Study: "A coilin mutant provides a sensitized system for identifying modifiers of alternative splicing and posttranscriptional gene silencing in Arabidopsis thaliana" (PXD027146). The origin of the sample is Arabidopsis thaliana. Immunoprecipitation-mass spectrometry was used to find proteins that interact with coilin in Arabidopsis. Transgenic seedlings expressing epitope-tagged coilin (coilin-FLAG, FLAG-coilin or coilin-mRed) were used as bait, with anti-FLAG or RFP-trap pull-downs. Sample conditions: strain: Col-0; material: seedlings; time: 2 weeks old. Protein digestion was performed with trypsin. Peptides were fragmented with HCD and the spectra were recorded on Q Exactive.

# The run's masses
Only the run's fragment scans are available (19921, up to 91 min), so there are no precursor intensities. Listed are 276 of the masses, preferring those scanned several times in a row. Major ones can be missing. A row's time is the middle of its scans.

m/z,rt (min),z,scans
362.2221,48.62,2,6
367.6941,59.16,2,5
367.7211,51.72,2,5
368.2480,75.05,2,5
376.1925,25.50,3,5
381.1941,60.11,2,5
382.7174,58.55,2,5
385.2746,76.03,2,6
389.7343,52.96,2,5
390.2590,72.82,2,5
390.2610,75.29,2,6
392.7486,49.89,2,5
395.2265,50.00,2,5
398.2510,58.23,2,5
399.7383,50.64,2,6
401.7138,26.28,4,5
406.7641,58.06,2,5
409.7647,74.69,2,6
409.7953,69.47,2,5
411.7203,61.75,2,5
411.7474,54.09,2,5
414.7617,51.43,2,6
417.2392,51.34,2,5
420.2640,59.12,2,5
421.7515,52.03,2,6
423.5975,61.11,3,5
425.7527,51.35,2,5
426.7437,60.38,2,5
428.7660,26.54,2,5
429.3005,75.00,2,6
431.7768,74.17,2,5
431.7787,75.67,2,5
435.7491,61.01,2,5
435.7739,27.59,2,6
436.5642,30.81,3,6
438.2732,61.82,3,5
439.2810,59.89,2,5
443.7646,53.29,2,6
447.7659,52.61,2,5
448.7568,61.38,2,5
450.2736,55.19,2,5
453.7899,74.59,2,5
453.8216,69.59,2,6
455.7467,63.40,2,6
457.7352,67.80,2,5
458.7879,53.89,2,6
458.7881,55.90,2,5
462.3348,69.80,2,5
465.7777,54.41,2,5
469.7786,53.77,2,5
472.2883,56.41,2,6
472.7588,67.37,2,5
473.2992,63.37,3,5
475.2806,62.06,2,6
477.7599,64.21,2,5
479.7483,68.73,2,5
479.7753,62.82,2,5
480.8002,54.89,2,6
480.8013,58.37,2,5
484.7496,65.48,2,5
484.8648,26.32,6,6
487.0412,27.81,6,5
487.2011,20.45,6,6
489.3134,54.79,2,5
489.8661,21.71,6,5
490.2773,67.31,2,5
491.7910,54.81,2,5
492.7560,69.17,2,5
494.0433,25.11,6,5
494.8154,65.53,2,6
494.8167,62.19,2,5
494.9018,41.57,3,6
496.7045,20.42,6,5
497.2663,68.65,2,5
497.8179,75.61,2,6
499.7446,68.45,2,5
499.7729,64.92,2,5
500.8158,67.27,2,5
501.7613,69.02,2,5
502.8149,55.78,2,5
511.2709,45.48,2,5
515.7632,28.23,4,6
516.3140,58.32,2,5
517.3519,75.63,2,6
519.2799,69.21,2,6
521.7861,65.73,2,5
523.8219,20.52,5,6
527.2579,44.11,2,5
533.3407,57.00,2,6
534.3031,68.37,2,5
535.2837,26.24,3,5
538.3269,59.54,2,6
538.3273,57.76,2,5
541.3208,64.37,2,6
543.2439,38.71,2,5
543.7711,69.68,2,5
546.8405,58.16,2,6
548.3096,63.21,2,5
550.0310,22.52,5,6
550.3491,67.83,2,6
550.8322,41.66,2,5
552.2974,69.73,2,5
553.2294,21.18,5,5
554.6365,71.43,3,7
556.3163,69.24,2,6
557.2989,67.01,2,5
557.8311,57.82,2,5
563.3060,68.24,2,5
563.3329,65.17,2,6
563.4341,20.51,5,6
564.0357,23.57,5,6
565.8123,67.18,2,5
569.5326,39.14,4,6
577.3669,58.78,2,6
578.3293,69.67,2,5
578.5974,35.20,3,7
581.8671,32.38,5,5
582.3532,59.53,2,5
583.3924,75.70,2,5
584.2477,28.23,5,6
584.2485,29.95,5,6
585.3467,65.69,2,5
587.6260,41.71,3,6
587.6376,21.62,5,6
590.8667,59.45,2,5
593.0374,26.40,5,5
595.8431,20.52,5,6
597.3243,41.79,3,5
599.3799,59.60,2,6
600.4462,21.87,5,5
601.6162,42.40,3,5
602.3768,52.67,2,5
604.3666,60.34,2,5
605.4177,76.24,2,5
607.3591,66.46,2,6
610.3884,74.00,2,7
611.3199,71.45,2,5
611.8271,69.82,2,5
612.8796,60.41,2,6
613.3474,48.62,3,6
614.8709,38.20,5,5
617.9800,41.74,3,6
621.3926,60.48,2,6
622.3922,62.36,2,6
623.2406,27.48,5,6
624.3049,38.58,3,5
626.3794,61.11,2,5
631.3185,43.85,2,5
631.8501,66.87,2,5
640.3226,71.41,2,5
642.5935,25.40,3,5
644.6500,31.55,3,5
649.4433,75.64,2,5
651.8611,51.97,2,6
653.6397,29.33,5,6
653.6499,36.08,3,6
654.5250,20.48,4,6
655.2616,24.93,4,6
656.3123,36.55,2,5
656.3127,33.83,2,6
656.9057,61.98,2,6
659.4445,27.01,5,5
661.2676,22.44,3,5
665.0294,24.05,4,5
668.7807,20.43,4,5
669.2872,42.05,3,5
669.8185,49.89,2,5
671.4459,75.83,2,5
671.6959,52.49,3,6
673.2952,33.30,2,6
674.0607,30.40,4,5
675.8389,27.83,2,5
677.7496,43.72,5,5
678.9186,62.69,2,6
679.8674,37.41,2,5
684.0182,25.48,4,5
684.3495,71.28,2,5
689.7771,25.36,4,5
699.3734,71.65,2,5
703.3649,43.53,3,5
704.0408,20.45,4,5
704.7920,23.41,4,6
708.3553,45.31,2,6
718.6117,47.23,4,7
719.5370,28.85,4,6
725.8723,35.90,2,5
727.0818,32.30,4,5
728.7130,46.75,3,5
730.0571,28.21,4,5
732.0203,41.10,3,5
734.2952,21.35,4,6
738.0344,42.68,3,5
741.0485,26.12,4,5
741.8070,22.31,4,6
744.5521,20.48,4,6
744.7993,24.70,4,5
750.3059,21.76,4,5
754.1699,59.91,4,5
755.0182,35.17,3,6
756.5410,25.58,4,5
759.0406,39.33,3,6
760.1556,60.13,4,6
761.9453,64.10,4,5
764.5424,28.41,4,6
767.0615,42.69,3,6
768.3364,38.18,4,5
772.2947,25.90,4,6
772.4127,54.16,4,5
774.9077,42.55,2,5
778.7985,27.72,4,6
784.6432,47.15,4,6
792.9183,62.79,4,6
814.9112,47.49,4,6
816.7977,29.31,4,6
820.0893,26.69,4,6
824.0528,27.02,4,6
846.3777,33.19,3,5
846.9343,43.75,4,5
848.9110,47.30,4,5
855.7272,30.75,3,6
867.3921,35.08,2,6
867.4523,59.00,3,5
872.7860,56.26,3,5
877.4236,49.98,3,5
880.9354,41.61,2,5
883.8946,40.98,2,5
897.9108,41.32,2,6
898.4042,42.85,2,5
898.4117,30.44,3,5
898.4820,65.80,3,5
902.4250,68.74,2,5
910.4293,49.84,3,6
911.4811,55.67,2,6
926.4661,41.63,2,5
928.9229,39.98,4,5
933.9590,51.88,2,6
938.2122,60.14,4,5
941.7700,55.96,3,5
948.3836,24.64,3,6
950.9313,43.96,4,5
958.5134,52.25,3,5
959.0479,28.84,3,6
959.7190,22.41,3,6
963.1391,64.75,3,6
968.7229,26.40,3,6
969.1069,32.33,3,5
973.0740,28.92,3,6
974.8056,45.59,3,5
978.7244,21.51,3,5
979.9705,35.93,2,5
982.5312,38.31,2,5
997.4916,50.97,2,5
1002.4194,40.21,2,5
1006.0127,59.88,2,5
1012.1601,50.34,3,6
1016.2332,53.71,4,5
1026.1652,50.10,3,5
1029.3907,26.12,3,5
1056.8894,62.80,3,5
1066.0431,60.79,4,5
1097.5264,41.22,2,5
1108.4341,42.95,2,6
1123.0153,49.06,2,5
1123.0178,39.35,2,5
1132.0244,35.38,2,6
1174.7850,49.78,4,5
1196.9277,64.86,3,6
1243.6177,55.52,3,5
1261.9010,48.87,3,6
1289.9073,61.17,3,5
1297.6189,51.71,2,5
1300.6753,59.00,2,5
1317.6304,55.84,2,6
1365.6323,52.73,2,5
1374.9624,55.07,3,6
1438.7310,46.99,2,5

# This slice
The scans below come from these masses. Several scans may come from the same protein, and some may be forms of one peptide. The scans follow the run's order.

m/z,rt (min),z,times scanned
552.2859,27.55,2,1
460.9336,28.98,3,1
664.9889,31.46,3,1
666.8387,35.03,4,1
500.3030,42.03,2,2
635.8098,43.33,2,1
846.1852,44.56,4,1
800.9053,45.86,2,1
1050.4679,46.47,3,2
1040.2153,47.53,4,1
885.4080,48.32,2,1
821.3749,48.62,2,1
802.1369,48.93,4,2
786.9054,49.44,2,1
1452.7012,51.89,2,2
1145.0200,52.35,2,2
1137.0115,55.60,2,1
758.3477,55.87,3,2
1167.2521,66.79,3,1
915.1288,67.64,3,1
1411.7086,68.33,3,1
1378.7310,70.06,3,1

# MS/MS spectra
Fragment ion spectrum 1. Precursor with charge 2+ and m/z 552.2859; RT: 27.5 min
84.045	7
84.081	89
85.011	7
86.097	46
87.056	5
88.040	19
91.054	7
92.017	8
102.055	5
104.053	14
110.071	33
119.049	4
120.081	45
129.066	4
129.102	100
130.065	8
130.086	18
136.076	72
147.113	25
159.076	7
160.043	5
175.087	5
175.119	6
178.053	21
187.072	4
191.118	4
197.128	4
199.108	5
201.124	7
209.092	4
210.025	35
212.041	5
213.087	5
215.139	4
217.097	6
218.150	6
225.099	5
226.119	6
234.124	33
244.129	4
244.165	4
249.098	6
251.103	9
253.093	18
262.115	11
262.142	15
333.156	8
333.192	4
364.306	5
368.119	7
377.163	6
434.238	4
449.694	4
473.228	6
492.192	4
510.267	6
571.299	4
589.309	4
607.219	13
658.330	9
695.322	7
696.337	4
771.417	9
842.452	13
Top candidate: NFALSHTWK
How sure: near certain
From: Histone deacetylase HDT3 (HDT3, Q9LZR5)
Peak identities: {"84.081": "immonium K-NH3", "86.097": "immonium L/I", "87.056": "a1", "110.071": "immonium H", "120.081": "immonium F", "129.102": "y1-H2O", "130.086": "y1-NH3", "147.113": "y1", "234.124": "a2", "333.156": "b3", "333.192": "y2", "434.238": "y3", "571.299": "y4", "658.330": "y5", "771.417": "y6", "842.452": "y7"}

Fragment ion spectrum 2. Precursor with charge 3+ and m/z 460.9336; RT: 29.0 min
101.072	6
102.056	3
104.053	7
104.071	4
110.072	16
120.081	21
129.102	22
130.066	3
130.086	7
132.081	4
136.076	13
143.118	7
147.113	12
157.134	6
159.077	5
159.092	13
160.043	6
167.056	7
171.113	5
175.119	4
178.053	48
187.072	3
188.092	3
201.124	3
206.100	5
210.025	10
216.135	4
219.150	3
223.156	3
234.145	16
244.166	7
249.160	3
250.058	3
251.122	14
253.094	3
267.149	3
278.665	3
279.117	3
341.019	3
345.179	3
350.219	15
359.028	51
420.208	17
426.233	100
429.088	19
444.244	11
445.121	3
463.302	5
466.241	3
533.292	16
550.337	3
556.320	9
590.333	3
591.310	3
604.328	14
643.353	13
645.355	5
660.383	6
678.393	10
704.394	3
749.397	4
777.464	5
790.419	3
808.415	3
Top candidate: LVHISQVALGESK
How sure: near certain
From: Histone deacetylase HDT3 (HDT3, Q9LZR5)
Peak identities: {"101.072": "immonium Q", "102.056": "immonium E", "110.072": "immonium H", "129.102": "y1-H2O", "130.086": "y1-NH3", "147.113": "y1", "216.135": "y2-H2O", "234.145": "y2", "267.149": "y5(2+)", "345.179": "y3-H2O", "350.219": "b3", "420.208": "y4", "463.302": "b4", "466.241": "int HISQ", "533.292": "y5", "550.337": "b5", "604.328": "y6", "660.383": "b6-H2O", "678.393": "b6", "777.464": "b7"}

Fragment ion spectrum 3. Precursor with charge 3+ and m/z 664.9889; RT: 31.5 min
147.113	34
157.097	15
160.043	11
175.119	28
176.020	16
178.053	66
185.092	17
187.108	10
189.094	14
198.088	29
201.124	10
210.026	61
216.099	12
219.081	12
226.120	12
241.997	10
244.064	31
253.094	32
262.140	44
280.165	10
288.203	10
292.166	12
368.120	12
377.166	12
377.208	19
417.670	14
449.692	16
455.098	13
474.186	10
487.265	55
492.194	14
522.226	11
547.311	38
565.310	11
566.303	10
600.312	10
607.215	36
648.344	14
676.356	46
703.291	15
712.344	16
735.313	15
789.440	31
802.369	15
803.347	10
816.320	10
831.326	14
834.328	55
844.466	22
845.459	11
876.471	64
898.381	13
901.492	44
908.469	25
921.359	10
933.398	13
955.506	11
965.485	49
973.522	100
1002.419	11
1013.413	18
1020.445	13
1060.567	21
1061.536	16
Top candidate: MSKNEEDVSPSLEGLTEK
How sure: near certain
From: Probable steroid-binding protein 3 (MP3, Q9SK39)
Peak identities: {"147.113": "y1", "219.081": "b2", "377.208": "y3", "417.670": "b7(2+)", "487.265": "y9(2+)", "547.311": "y5", "676.356": "y6", "789.440": "y7", "816.320": "b7-H2O", "834.328": "b7", "876.471": "y8", "933.398": "b8", "955.506": "y9-H2O", "973.522": "y9", "1002.419": "b9-H2O", "1020.445": "b9", "1060.567": "y10"}
Looks chimeric with: GSAM(ox)GPVM(ox)NYLR (2+, m/z 664.31): y1 175.119, b3 216.099, y2 288.203, y4 565.310, y5 712.344, y7 908.469, y8 965.485

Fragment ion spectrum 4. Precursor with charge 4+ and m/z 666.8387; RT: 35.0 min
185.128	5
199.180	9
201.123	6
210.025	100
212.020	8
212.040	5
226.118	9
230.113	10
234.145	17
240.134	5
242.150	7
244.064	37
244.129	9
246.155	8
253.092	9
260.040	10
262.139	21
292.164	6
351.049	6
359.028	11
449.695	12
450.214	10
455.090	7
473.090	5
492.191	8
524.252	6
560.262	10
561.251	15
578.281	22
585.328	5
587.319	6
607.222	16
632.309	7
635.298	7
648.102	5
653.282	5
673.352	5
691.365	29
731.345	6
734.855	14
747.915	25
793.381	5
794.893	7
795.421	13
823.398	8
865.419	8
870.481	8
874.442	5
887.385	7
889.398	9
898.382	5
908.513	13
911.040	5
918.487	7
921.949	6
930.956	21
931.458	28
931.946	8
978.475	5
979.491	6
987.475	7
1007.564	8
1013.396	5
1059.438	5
Top candidate: AITQYIAHRYENQGTNLLQTDSK
How sure: very likely
From: Glutathione S-transferase F2 (GSTF2, P46422)
Peak identities: {"185.128": "b2", "234.145": "y2", "450.214": "y4", "560.262": "b5-NH3", "561.251": "y5-NH3", "578.281": "y5", "673.352": "b6-NH3", "691.365": "y6", "794.893": "b13(2+)", "823.398": "b14(2+)", "865.419": "b15-NH3(2+)", "918.487": "y8", "921.949": "b16-H2O(2+)", "930.956": "b16(2+)", "931.458": "b16(2+) M+1", "978.475": "b17-H2O(2+)", "979.491": "y17-NH3(2+)"}

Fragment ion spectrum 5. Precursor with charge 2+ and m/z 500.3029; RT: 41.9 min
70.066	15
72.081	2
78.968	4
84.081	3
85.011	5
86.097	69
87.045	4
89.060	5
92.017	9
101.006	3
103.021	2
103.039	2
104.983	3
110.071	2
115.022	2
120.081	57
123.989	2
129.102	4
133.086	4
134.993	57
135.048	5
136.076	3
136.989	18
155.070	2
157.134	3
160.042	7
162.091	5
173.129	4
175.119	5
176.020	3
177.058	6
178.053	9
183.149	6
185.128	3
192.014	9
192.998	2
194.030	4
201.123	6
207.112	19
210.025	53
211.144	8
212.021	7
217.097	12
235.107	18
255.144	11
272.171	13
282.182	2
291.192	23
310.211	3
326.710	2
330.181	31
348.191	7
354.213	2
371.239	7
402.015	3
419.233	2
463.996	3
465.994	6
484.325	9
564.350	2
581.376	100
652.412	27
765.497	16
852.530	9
Top candidate: FSLAPLVPR
How sure: near certain
From: Phosphoglycerate kinase 1, chloroplastic (PGK1, Q9LD57) (or a close relative)
Peak identities: {"70.066": "immonium P", "72.081": "immonium V", "86.097": "immonium L/I", "120.081": "immonium F", "157.134": "int LA-CO", "173.129": "int SL-CO", "175.119": "y1", "183.149": "int PL-CO", "185.128": "int LA", "201.123": "int SL", "207.112": "a2", "211.144": "int PL", "217.097": "b2-H2O", "235.107": "b2", "255.144": "y2-NH3", "272.171": "y2", "282.182": "int LAP", "291.192": "y5(2+)", "310.211": "int PLV", "326.710": "y6(2+)", "330.181": "b3-H2O", "348.191": "b3", "354.213": "y3-NH3", "371.239": "y3", "419.233": "b4", "484.325": "y4", "564.350": "y5-NH3", "581.376": "y5", "652.412": "y6", "765.497": "y7", "852.530": "y8"}

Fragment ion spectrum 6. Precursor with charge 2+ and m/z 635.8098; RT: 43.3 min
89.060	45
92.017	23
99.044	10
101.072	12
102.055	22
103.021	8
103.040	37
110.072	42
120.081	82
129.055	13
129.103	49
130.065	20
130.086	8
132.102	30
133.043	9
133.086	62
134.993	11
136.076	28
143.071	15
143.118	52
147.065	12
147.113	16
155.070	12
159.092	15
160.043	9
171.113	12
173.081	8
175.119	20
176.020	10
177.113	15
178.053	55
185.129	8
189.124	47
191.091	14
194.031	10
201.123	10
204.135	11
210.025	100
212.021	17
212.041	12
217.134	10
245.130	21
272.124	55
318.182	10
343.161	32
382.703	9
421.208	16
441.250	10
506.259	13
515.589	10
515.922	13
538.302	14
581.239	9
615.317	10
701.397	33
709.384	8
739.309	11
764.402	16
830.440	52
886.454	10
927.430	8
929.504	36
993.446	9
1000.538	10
Top candidate: FPVPPPEC(cam)SAGI
How sure: near certain
From: Probable xyloglucan endotransglucosylase/hydrolase protein 7 (XTH7, Q8LER3)
Peak identities: {"102.055": "immonium E", "120.081": "immonium F", "132.102": "y1", "133.043": "immonium C(cam)", "171.113": "y2-H2O", "189.124": "y2", "217.134": "a2", "245.130": "b2", "441.250": "b4", "538.302": "b5", "764.402": "b7", "927.430": "y9", "993.446": "b9-H2O"}

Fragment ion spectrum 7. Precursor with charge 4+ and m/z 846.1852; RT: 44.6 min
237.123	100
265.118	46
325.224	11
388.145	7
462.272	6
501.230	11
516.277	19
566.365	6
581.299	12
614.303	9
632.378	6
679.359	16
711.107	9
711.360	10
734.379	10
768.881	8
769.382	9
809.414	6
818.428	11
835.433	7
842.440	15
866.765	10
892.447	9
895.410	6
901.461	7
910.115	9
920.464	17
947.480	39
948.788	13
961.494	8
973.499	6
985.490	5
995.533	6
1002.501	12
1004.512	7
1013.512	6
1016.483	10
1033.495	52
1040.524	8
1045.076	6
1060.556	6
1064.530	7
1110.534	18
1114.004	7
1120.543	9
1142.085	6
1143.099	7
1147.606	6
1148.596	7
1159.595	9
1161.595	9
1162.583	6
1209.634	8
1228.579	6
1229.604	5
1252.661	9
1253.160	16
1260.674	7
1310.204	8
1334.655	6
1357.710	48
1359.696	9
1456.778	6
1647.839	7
Top candidate: TYISGDQLSVDDVKVYAAVPVKPSDAFPNASK
How sure: very likely
From: Elongation factor 1-beta 2 (At5g19510, Q9SCX3)
Peak identities: {"237.123": "a2", "265.118": "b2", "325.224": "int PVK", "388.145": "int SGDQ", "462.272": "int KVYA", "516.277": "y5", "581.299": "y11(2+)", "679.359": "y13(2+)", "734.379": "y7", "835.433": "y24(3+)", "892.447": "b16(2+)", "1004.512": "b19-NH3(2+)", "1016.483": "y10-NH3", "1033.495": "y10", "1064.530": "b10", "1159.595": "y22(2+)", "1161.595": "y11", "1252.661": "y24(2+)", "1253.160": "y24(2+) M+1", "1260.674": "y12", "1357.710": "y13", "1456.778": "y14"}

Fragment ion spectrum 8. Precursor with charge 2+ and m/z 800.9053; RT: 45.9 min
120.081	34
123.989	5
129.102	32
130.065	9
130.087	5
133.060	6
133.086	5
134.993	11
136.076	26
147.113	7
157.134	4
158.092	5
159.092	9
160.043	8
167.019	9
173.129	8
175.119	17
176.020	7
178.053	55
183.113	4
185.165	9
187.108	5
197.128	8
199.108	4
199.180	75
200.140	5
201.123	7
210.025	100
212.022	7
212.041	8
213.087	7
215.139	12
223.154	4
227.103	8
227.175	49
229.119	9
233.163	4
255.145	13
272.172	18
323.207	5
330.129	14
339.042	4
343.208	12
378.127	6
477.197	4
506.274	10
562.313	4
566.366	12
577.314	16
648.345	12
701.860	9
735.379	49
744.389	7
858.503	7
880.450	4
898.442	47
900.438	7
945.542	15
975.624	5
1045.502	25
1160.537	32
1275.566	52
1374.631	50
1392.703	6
Top candidate: LIVDDFYSAAYAPR
How sure: near certain
From: hypothetical protein (At3g05850, A0A384KT86)
Peak identities: {"120.081": "immonium F", "136.076": "immonium Y", "158.092": "y1-NH3", "175.119": "y1", "199.180": "a2", "227.175": "b2", "255.145": "y2-NH3", "272.172": "y2", "330.129": "int VDD", "343.208": "y3", "378.127": "int DDF", "477.197": "int VDDF", "506.274": "y4", "577.314": "y5", "648.345": "y6", "735.379": "y7", "898.442": "y8", "1045.502": "y9", "1160.537": "y10", "1275.566": "y11", "1374.631": "y12"}

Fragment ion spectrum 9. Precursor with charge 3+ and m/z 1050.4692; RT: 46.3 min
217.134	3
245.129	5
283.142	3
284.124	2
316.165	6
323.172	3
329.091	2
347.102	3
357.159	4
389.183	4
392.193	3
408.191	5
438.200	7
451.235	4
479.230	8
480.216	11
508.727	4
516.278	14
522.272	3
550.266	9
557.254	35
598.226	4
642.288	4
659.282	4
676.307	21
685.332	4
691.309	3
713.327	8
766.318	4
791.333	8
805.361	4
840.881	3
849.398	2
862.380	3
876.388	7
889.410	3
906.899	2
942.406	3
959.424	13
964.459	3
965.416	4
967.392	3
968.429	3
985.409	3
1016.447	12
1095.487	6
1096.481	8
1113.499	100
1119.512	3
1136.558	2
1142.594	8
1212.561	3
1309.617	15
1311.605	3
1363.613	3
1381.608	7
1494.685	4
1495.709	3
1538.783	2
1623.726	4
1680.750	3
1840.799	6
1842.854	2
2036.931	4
Top candidate: APFYAYYKDFDIEGC(cam)PVPGPADC(cam)PANSK
How sure: near certain
From: Probable xyloglucan endotransglucosylase/hydrolase protein 7 (XTH7, Q8LER3)
Peak identities: {"217.134": "int PF-CO", "245.129": "int PF", "283.142": "int PAN", "284.124": "int PAD", "316.165": "b3", "323.172": "int PGPA", "329.091": "int EGC(cam)-H2O", "347.102": "int EGC(cam)", "357.159": "int C(cam)PV", "408.191": "int PFY", "438.200": "int PGPAD", "451.235": "a4", "479.230": "b4", "480.216": "y9(2+)", "508.727": "y10(2+)", "516.278": "y5", "522.272": "a5", "550.266": "b5", "557.254": "y11(2+)", "598.226": "int PGPADC(cam)", "642.288": "int PFYAY", "659.282": "y6-NH3", "676.307": "y6", "685.332": "a6", "691.309": "b11(2+)", "713.327": "b6", "791.333": "y7", "840.881": "b14(2+)", "862.380": "y8", "876.388": "b7", "942.406": "y18(2+)", "959.424": "y9", "1016.447": "y10", "1095.487": "y11-H2O", "1096.481": "y11-NH3", "1113.499": "y11", "1119.512": "b9", "1212.561": "y12", "1309.617": "y13", "1363.613": "b11-H2O", "1381.608": "b11", "1494.685": "b12", "1623.726": "b13", "1680.750": "b14", "1840.799": "b15"}

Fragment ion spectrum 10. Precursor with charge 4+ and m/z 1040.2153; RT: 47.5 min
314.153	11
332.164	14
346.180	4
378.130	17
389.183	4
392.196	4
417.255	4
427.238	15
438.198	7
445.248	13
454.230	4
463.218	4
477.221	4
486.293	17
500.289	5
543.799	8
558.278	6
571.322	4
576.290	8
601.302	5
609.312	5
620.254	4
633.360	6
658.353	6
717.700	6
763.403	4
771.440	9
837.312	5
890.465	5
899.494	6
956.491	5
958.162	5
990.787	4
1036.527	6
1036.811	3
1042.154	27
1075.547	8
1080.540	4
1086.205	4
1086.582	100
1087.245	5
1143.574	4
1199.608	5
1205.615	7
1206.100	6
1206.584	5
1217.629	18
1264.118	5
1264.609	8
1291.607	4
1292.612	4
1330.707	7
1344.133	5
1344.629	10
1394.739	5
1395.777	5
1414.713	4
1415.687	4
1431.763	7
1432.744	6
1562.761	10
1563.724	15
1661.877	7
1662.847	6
Top candidate: DFDIEGC(cam)PVPGPADC(cam)PANSKN(deam)WWEGSAYHQLSPVEAR
How sure: long shot
Close rivals: DFDIEGC(cam)PVPGPADC(cam)PAN(deam)SKNWWEGSAYHQLSPVEAR, long shot; DFDIEGC(cam)PVPGPADC(cam)PANSKNWWEGSAYHQLSPVEAR at M+1, long shot
From: Probable xyloglucan endotransglucosylase/hydrolase protein 7 (XTH7, Q8LER3), if the peptide is right
Peak identities under the best match: {"378.130": "b3", "571.322": "y5", "620.254": "b5", "658.353": "y6", "771.440": "y7", "837.312": "b7", "899.494": "y8", "1199.608": "y10", "1264.609": "y22(2+)", "1344.629": "y23(2+)", "1414.713": "y13"}

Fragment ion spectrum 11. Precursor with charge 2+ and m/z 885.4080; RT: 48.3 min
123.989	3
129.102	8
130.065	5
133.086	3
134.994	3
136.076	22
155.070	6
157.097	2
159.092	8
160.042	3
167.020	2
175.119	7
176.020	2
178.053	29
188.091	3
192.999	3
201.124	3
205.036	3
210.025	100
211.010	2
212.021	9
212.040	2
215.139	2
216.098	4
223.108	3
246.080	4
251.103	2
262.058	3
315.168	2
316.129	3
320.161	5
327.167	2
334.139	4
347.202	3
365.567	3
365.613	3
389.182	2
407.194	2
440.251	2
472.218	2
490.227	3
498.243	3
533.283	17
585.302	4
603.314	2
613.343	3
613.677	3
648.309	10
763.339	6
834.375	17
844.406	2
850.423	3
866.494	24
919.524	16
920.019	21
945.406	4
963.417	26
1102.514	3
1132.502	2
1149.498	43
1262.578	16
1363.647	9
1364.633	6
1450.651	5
Top candidate: GVYSTLWEADDWATR
How sure: near certain
From: Probable xyloglucan endotransglucosylase/hydrolase protein 7 (XTH7, Q8LER3) (or a close relative)
Peak identities: {"129.102": "a2", "136.076": "immonium Y", "157.097": "b2", "159.092": "immonium W", "175.119": "y1", "215.139": "int TL", "223.108": "int YS-CO", "251.103": "int YS", "316.129": "int WE", "320.161": "b3", "347.202": "y3", "389.182": "b4-H2O", "407.194": "b4", "490.227": "b5-H2O", "533.283": "y4", "603.314": "b6-H2O", "648.309": "y5", "763.339": "y6", "834.375": "y7", "945.406": "y8-H2O", "963.417": "y8", "1149.498": "y9", "1262.578": "y10", "1450.651": "y12"}

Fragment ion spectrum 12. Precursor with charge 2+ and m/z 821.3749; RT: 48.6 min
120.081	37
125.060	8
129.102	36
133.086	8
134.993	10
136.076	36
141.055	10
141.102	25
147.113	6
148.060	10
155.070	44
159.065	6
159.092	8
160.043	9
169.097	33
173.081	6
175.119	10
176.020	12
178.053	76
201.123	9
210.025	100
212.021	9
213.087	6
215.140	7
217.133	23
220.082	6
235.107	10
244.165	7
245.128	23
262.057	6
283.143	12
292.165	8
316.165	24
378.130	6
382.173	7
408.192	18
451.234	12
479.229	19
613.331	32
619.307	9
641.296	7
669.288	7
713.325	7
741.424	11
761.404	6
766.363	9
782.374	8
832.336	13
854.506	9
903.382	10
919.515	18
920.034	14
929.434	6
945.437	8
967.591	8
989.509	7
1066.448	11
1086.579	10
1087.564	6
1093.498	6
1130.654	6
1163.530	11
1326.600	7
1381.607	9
Relative to scan 9, the neutral mass is about 1507.65 Da lighter. Shared peaks include that scan's b3, b4, b6 and b11.
Top candidate: APFYAYYKDFDIE
How sure: near certain
From: Probable xyloglucan endotransglucosylase/hydrolase protein 7 (XTH7, Q8LER3) (or a close relative)
Peak identities: {"120.081": "immonium F", "136.076": "immonium Y", "141.102": "a2", "148.060": "y1", "169.097": "b2", "316.165": "b3", "378.130": "int DFD", "382.173": "int FYA", "408.192": "int PFY", "451.234": "a4", "479.229": "b4", "713.325": "b6", "766.363": "y6", "929.434": "y7", "1163.530": "y9", "1326.600": "y10", "1381.607": "b11"}

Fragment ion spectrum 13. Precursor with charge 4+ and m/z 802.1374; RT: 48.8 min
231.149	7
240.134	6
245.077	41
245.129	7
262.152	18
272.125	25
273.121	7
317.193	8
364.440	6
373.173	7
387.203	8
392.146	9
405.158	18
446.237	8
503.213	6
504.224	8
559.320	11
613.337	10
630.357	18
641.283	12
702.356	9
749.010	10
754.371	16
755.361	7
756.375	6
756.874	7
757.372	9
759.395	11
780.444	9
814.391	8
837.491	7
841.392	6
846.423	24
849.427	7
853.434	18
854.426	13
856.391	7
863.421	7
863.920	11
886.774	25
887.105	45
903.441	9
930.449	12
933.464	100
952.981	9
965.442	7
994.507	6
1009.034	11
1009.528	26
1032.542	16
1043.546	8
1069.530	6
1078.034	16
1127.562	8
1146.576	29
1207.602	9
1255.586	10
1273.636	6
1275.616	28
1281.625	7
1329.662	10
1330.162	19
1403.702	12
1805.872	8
Top candidate: GVDEFPFC(cam)VHLVSWEKENVSSEALEAAR
How sure: near certain
From: Large ribosomal subunit protein uL16z (RPL10A, Q93VT9) (or a close relative)
Peak identities: {"245.077": "int DE", "245.129": "int FP", "272.125": "b3", "317.193": "y3", "392.146": "int DEF", "405.158": "int PFC(cam)", "446.237": "y4", "504.224": "int PFC(cam)V", "559.320": "y5", "613.337": "y6-NH3", "630.357": "y6", "641.283": "int PFC(cam)VH", "702.356": "y13(2+)", "754.371": "int PFC(cam)VHL", "759.395": "y7", "846.423": "y8", "854.426": "y22(3+)", "886.774": "y23(3+)", "887.105": "y23(3+) M+1", "903.441": "y16(2+)", "933.464": "y9", "952.981": "y17(2+)", "1009.528": "y18(2+)", "1032.542": "y10", "1069.530": "y19-NH3(2+)", "1078.034": "y19(2+)", "1127.562": "y20(2+)", "1146.576": "y11", "1207.602": "y21(2+)", "1275.616": "y12", "1329.662": "y23(2+)", "1330.162": "y23(2+) M+1", "1403.702": "y13", "1805.872": "y16"}

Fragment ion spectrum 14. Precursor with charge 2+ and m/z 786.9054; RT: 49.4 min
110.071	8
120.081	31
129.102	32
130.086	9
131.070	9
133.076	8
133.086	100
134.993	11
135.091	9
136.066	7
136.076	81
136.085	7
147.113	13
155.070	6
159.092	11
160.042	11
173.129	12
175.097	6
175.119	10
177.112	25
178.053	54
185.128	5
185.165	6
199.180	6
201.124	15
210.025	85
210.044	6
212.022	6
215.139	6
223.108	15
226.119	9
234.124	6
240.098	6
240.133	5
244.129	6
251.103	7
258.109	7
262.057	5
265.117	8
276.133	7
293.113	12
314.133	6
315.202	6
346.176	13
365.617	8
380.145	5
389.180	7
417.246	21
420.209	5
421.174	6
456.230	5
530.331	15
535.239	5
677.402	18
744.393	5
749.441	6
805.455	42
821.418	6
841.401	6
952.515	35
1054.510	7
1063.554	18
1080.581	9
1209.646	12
Top candidate: LSYEQFGAFLGNVK
How sure: near certain
From: Uncharacterized protein At4g15545 (At4g15545, Q93W28)
Peak identities: {"120.081": "immonium F", "129.102": "y1-H2O", "130.086": "y1-NH3", "136.076": "immonium Y", "147.113": "y1", "173.129": "a2", "201.124": "b2", "276.133": "int FGA", "346.176": "b3-H2O", "380.145": "int SYE", "417.246": "y4", "421.174": "int YEQ", "530.331": "y5", "677.402": "y6", "805.455": "y8", "952.515": "y9", "1063.554": "y10-NH3", "1080.581": "y10", "1209.646": "y11"}

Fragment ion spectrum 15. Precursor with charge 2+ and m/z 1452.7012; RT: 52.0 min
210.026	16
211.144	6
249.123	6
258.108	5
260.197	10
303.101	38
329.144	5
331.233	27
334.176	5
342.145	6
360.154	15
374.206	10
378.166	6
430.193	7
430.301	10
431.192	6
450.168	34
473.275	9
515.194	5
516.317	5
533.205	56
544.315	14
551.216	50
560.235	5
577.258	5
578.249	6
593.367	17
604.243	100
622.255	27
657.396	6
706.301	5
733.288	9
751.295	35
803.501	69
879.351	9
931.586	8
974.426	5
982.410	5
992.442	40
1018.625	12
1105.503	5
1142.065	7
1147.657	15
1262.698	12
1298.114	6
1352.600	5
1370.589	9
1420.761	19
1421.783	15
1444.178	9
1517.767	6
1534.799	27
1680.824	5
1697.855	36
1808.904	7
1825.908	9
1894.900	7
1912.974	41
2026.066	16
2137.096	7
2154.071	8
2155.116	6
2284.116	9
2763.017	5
Top candidate: (ac)-MEFTAEQLSQYNGTDESKPIYVAIK
How sure: near certain
From: Probable steroid-binding protein 3 (MP3, Q9SK39)
Peak identities: {"211.144": "int PI", "249.123": "int FT", "258.108": "int EQ", "260.197": "y2", "303.101": "b2", "329.144": "int AEQ", "331.233": "y3", "334.176": "int YVA", "360.154": "int EFT-H2O", "374.206": "int PIY", "378.166": "int EFT", "430.193": "int TAEQ", "430.301": "y4", "450.168": "b3", "473.275": "int PIYV", "533.205": "b4-H2O", "544.315": "int PIYVA", "551.216": "b4", "593.367": "y5", "604.243": "b5-H2O", "622.255": "b5", "657.396": "int PIYVAI", "733.288": "b6-H2O", "751.295": "b6", "803.501": "y7", "879.351": "b7", "931.586": "y8", "974.426": "b8-H2O", "992.442": "b8", "1018.625": "y9", "1142.065": "y20(2+)", "1147.657": "y10", "1262.698": "y11", "1352.600": "b11-H2O", "1370.589": "b11", "1420.761": "y13", "1444.178": "parent-NH3(2+)", "1517.767": "y14-NH3", "1534.799": "y14", "1680.824": "y15-NH3", "1697.855": "y15", "1808.904": "y16-NH3", "1825.908": "y16", "1912.974": "y17", "2026.066": "y18", "2137.096": "y19-NH3", "2154.071": "y19"}

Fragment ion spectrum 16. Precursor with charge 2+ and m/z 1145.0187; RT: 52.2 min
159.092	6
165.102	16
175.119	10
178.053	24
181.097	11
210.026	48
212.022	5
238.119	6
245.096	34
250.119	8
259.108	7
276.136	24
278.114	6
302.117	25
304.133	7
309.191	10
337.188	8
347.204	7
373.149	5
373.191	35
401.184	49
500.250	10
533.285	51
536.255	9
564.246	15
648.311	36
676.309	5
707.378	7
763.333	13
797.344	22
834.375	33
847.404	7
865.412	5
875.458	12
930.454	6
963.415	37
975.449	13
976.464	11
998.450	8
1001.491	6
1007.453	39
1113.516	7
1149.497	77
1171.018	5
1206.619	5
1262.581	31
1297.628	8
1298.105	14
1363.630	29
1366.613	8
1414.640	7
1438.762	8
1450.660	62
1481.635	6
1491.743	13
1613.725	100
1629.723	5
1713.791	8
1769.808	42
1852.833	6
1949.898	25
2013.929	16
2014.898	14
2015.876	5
Against scan 11, the neutral mass is about 519.22 Da heavier. Recurring here: scan 11's y4, y5, y6, y7, y8, y9, y10 and y12. Shifted by that mass: scan 11's b2 to 676.309 (b6 here).
Top candidate: FQPM(ox)GVYSTLWEADDWATR
How sure: near certain
From: Probable xyloglucan endotransglucosylase/hydrolase protein 7 (XTH7, Q8LER3)
Peak identities: {"159.092": "immonium W", "175.119": "y1", "245.096": "int PM(ox)", "259.108": "b2-NH3", "276.136": "b2", "302.117": "int PM(ox)G", "304.133": "int M(ox)GV", "347.204": "y3", "373.149": "int DWA", "373.191": "b3", "401.184": "int PM(ox)GV", "500.250": "int LWEA", "533.285": "y4", "564.246": "int PM(ox)GVY", "648.311": "y5", "676.309": "b6", "763.333": "y6", "834.375": "y7", "963.415": "y8", "998.450": "y17-H2O(2+)", "1007.453": "y17(2+)", "1149.497": "y9", "1262.581": "y10", "1363.630": "y11", "1450.660": "y12", "1613.725": "y13", "1769.808": "y15", "1949.898": "y17-CH4SO"}

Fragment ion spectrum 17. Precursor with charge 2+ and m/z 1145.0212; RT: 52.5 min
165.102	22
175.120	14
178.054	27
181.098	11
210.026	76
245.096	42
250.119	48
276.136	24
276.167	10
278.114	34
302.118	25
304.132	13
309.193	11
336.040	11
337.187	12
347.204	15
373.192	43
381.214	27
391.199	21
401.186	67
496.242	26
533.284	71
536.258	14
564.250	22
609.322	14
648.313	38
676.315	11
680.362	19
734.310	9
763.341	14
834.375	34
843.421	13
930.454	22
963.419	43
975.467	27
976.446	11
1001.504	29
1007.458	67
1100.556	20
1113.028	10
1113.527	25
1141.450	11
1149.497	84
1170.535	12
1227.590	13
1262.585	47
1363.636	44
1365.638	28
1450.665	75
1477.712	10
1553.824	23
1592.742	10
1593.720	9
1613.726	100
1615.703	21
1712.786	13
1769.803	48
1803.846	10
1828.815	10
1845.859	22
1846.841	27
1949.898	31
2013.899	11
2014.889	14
Same precursor as scan 16 and at about the same time. The peaks in common include that scan's y8, y9, y10, y11, y12, y13, y15 and y17(2+).
Top candidate: FQPM(ox)GVYSTLWEADDWATR
How sure: near certain
From: Probable xyloglucan endotransglucosylase/hydrolase protein 7 (XTH7, Q8LER3)
Peak identities: {"175.120": "y1", "245.096": "int PM(ox)", "276.136": "b2", "276.167": "y2", "302.118": "int PM(ox)G", "304.132": "int M(ox)GV", "347.204": "y3", "373.192": "b3", "401.186": "int PM(ox)GV", "533.284": "y4", "564.250": "int PM(ox)GVY", "648.313": "y5", "676.315": "b6", "763.341": "y6", "834.375": "y7", "963.419": "y8", "1007.458": "y17(2+)", "1113.028": "parent-CH4SO(2+)", "1113.527": "parent-CH4SO(2+) M+1", "1149.497": "y9", "1262.585": "y10", "1363.636": "y11", "1450.665": "y12", "1613.726": "y13", "1712.786": "y14", "1769.803": "y15", "1949.898": "y17-CH4SO"}

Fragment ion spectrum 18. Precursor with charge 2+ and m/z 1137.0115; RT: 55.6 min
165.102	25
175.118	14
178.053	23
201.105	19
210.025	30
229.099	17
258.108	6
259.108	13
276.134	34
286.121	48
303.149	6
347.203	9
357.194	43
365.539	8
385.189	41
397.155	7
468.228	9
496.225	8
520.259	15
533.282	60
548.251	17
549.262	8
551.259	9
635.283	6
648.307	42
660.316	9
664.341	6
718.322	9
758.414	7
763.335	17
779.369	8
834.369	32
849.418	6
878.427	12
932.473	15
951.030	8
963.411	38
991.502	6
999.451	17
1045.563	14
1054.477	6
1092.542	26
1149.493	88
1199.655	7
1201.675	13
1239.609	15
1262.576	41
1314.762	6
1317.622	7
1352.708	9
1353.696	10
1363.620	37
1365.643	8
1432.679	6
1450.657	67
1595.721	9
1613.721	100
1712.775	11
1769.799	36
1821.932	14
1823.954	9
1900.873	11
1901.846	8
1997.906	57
Relative to scan 16, this peptide measures about 16.01 Da lighter. Recurring here: scan 16's y7, y8, y9, y10, y11, y12, y13 and y15. Moved by the same mass, divided by the ion's charge: that scan's y17(2+) to 999.451.
Top candidate: FQPMGVYSTLWEADDWATR
How sure: very likely
From: Probable xyloglucan endotransglucosylase/hydrolase protein 7 (XTH7, Q8LER3)
Peak identities: {"175.118": "y1", "201.105": "int PM-CO", "229.099": "int PM", "259.108": "b2-NH3", "276.134": "b2", "286.121": "int PMG", "347.203": "y3", "385.189": "int PMGV", "533.282": "y4", "548.251": "int PMGVY", "635.283": "int PMGVYS", "648.307": "y5", "660.316": "b6", "763.335": "y6", "834.369": "y7", "963.411": "y8", "999.451": "y17(2+)", "1054.477": "y18-H2O(2+)", "1149.493": "y9", "1262.576": "y10", "1363.620": "y11", "1450.657": "y12", "1595.721": "y13-H2O", "1613.721": "y13", "1712.775": "y14", "1769.799": "y15"}

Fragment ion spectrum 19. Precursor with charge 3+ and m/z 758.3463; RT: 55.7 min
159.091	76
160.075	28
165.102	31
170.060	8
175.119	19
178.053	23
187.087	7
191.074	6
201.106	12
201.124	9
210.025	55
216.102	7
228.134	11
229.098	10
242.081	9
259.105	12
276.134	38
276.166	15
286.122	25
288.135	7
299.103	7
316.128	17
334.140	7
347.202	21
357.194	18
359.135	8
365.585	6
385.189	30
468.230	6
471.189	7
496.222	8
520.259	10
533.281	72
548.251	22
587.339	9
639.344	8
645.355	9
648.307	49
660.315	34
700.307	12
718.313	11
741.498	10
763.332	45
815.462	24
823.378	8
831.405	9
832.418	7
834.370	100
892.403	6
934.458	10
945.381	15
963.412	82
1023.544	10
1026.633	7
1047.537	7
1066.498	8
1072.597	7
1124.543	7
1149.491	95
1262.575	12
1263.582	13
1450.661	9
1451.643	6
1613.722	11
The same neutral mass as scan 18, in a different charge state and at about the same time. Shared peaks include that scan's y5, y6, y7, y8, y9, y10, y12 and y13.
Top candidate: FQPMGVYSTLWEADDWATR
How sure: near certain
From: Probable xyloglucan endotransglucosylase/hydrolase protein 7 (XTH7, Q8LER3)
Peak identities: {"159.091": "immonium W", "165.102": "y3-H2O(2+)", "175.119": "y1", "201.106": "int PM-CO", "229.098": "int PM", "259.105": "b2-NH3", "276.134": "b2", "276.166": "y2", "286.122": "int PMG", "288.135": "int MGV", "316.128": "int WE", "347.202": "y3", "385.189": "int PMGV", "533.281": "y4", "548.251": "int PMGVY", "648.307": "y5", "660.315": "b6", "763.332": "y6", "823.378": "b7", "834.370": "y7", "892.403": "b8-H2O", "963.412": "y8", "1124.543": "b10", "1149.491": "y9", "1262.575": "y10", "1263.582": "y10 M+1", "1450.661": "y12", "1613.722": "y13"}

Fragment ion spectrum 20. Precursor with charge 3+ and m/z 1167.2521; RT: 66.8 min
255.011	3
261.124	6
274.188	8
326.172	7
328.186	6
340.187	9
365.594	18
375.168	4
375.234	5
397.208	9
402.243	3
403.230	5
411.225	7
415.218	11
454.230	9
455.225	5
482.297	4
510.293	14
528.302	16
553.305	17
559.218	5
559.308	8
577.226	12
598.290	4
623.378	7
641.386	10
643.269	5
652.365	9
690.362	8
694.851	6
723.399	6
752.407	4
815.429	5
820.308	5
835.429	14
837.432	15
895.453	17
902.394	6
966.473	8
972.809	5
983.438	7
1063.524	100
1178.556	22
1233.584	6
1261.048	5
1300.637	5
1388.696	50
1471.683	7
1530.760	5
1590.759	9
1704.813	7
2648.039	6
Top candidate: SLVDLLPEINVVAGDPYNSDPIDPEFMGVEVR
How sure: very likely
From: Magnesium-chelatase subunit ChlI-1, chloroplastic (CHLI1, P16127)
Peak identities: {"261.124": "int PY", "274.188": "y2", "326.172": "int DPI", "328.186": "int LVD", "340.187": "int LPE", "375.168": "int PYN", "397.208": "b4-H2O", "403.230": "y3", "415.218": "b4", "454.230": "int PEIN", "510.293": "b5-H2O", "528.302": "b5", "577.226": "int PYNSD", "623.378": "b6-H2O", "641.386": "b6", "652.365": "int PEINVV", "690.362": "y6", "694.851": "y12(2+)", "837.432": "y7", "966.473": "y8", "1063.524": "y9", "1178.556": "y10", "1388.696": "y12", "1590.759": "y14", "1704.813": "y15"}

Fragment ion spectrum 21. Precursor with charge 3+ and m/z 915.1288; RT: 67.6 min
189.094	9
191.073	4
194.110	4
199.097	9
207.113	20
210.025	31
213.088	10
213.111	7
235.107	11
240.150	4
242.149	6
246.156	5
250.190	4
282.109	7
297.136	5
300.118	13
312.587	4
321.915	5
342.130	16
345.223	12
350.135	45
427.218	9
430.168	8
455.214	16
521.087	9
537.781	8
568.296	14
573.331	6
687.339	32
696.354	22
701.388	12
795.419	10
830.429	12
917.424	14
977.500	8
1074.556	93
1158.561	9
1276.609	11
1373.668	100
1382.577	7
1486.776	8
Top candidate: SFDLPDELLQVLPSDPFEQLDVAR
How sure: near certain
From: Uncharacterized protein At4g15545 (At4g15545, Q93W28)
Peak identities: {"207.113": "a2", "213.088": "int PD", "235.107": "b2", "242.149": "int LQ", "246.156": "y2", "282.109": "int PSD-H2O", "300.118": "int PSD", "342.130": "int PDE", "345.223": "y3", "350.135": "b3", "455.214": "int LPDE", "537.781": "y9(2+)", "568.296": "int PDELL", "573.331": "y5", "687.339": "y12(2+)", "696.354": "int PDELLQ", "701.388": "y6", "830.429": "y7", "917.424": "b8", "977.500": "y8", "1074.556": "y9", "1158.561": "b10", "1276.609": "y11", "1373.668": "y12"}

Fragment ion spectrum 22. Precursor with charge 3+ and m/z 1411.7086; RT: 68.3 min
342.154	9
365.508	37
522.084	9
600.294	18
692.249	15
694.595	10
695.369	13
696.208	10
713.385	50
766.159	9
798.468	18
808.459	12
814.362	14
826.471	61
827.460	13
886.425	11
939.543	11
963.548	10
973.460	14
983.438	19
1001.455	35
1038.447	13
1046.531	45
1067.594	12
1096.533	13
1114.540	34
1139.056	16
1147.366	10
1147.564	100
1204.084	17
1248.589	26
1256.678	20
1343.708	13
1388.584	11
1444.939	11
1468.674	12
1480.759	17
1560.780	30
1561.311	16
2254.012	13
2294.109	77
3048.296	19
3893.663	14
Top candidate: N(deam)GGFEEGPLVLPGSTTGVLIPPFIEDDHSPLPGWMVESLK
How sure: toss-up
From: Protein DUF642 L-GALACTONO-1,4-LACTONE-RESPONSIVE GENE 2 (DGR2, Q94F20), if the peptide is right
Peak identities: {"692.249": "b7", "973.460": "a10", "983.438": "b10-H2O", "1001.455": "b10", "1046.531": "y9", "1096.533": "b11-H2O", "1114.540": "b11", "1139.056": "y20-NH3(2+)", "1147.564": "y20(2+)", "1256.678": "y11", "1343.708": "y12", "1480.759": "y13", "2294.109": "y20"}

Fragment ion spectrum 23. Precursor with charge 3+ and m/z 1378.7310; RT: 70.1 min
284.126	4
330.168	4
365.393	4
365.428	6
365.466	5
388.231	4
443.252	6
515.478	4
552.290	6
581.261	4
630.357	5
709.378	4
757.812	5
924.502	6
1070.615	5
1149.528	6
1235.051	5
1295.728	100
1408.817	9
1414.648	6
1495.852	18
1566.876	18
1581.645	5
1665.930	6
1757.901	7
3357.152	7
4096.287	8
Top candidate: LSELLGIEVTKADDC(cam)IGPEVESLVASLPEGGVLLLENVR
How sure: very likely
From: Phosphoglycerate kinase 1, chloroplastic (PGK1, Q9LD57)
Peak identities: {"284.126": "int GPE", "330.168": "b3", "388.231": "y3", "443.252": "b4", "630.357": "y5", "1295.728": "y12", "1408.817": "y13", "1495.852": "y14", "1566.876": "y15", "1665.930": "y16", "1757.901": "b16"}

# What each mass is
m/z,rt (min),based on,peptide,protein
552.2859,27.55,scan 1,NFALSHTWK,HDT3
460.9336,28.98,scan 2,LVHISQVALGESK,HDT3
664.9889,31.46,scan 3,MSKNEEDVSPSLEGLTEK,MP3
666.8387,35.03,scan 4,AITQYIAHRYENQGTNLLQTDSK,GSTF2
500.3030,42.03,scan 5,FSLAPLVPR,PGK1 (or a close relative)
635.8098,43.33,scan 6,FPVPPPEC(cam)SAGI,XTH7
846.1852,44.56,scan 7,TYISGDQLSVDDVKVYAAVPVKPSDAFPNASK,At5g19510
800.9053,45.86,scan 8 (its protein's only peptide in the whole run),LIVDDFYSAAYAPR,hypothetical protein (A0A384KT86) (rests on one peptide)
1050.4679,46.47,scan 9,APFYAYYKDFDIEGC(cam)PVPGPADC(cam)PANSK,XTH7
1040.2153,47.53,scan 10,DFDIEGC(cam)PVPGPADC(cam)PANSKN(deam)WWEGSAYHQLSPVEAR (only a guess),"XTH7, if the peptide is right"
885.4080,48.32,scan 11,GVYSTLWEADDWATR,XTH7 (or a close relative)
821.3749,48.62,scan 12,APFYAYYKDFDIE,XTH7 (or a close relative)
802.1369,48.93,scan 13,GVDEFPFC(cam)VHLVSWEKENVSSEALEAAR,RPL10A (or a close relative)
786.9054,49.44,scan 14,LSYEQFGAFLGNVK,At4g15545
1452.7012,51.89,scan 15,(ac)-MEFTAEQLSQYNGTDESKPIYVAIK,MP3
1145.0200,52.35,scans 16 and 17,FQPM(ox)GVYSTLWEADDWATR,XTH7
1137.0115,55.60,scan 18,FQPMGVYSTLWEADDWATR,XTH7
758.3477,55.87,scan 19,FQPMGVYSTLWEADDWATR,XTH7
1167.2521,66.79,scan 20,SLVDLLPEINVVAGDPYNSDPIDPEFMGVEVR,CHLI1
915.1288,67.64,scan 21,SFDLPDELLQVLPSDPFEQLDVAR,At4g15545
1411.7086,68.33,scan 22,N(deam)GGFEEGPLVLPGSTTGVLIPPFIEDDHSPLPGWMVESLK (uncertain),"DGR2, if the peptide is right"
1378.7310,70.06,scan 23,LSELLGIEVTKADDC(cam)IGPEVESLVASLPEGGVLLLENVR,PGK1

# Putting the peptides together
- Scans 1 and 2: 2 peptides of Histone deacetylase HDT3 (HDT3, Q9LZR5). These scans cover residues 23-35 and 75-83 of its 294 residues.
- Scans 3 and 15: 2 peptides of Probable steroid-binding protein 3 (MP3, Q9SK39). These scans cover residues 1-25 and 59-76 of its 100 residues.
- Scans 5 and 23: 2 peptides of Phosphoglycerate kinase 1, chloroplastic (PGK1, Q9LD57). These scans cover residues 150-197 of its 481 residues. 1 of the peptides could also come from a close relative.
- Scans 6, 9, 11, 12, 16, 17, 18 and 19: 5 peptides of Probable xyloglucan endotransglucosylase/hydrolase protein 7 (XTH7, Q8LER3). These scans cover residues 188-206, 217-244 and 282-293 of its 293 residues. 2 of the peptides could also come from a close relative. Scan 10 may belong here too.
- Scans 14 and 21: 2 peptides of Uncharacterized protein At4g15545 (At4g15545, Q93W28). These scans cover residues 21-44 and 284-297 of its 337 residues.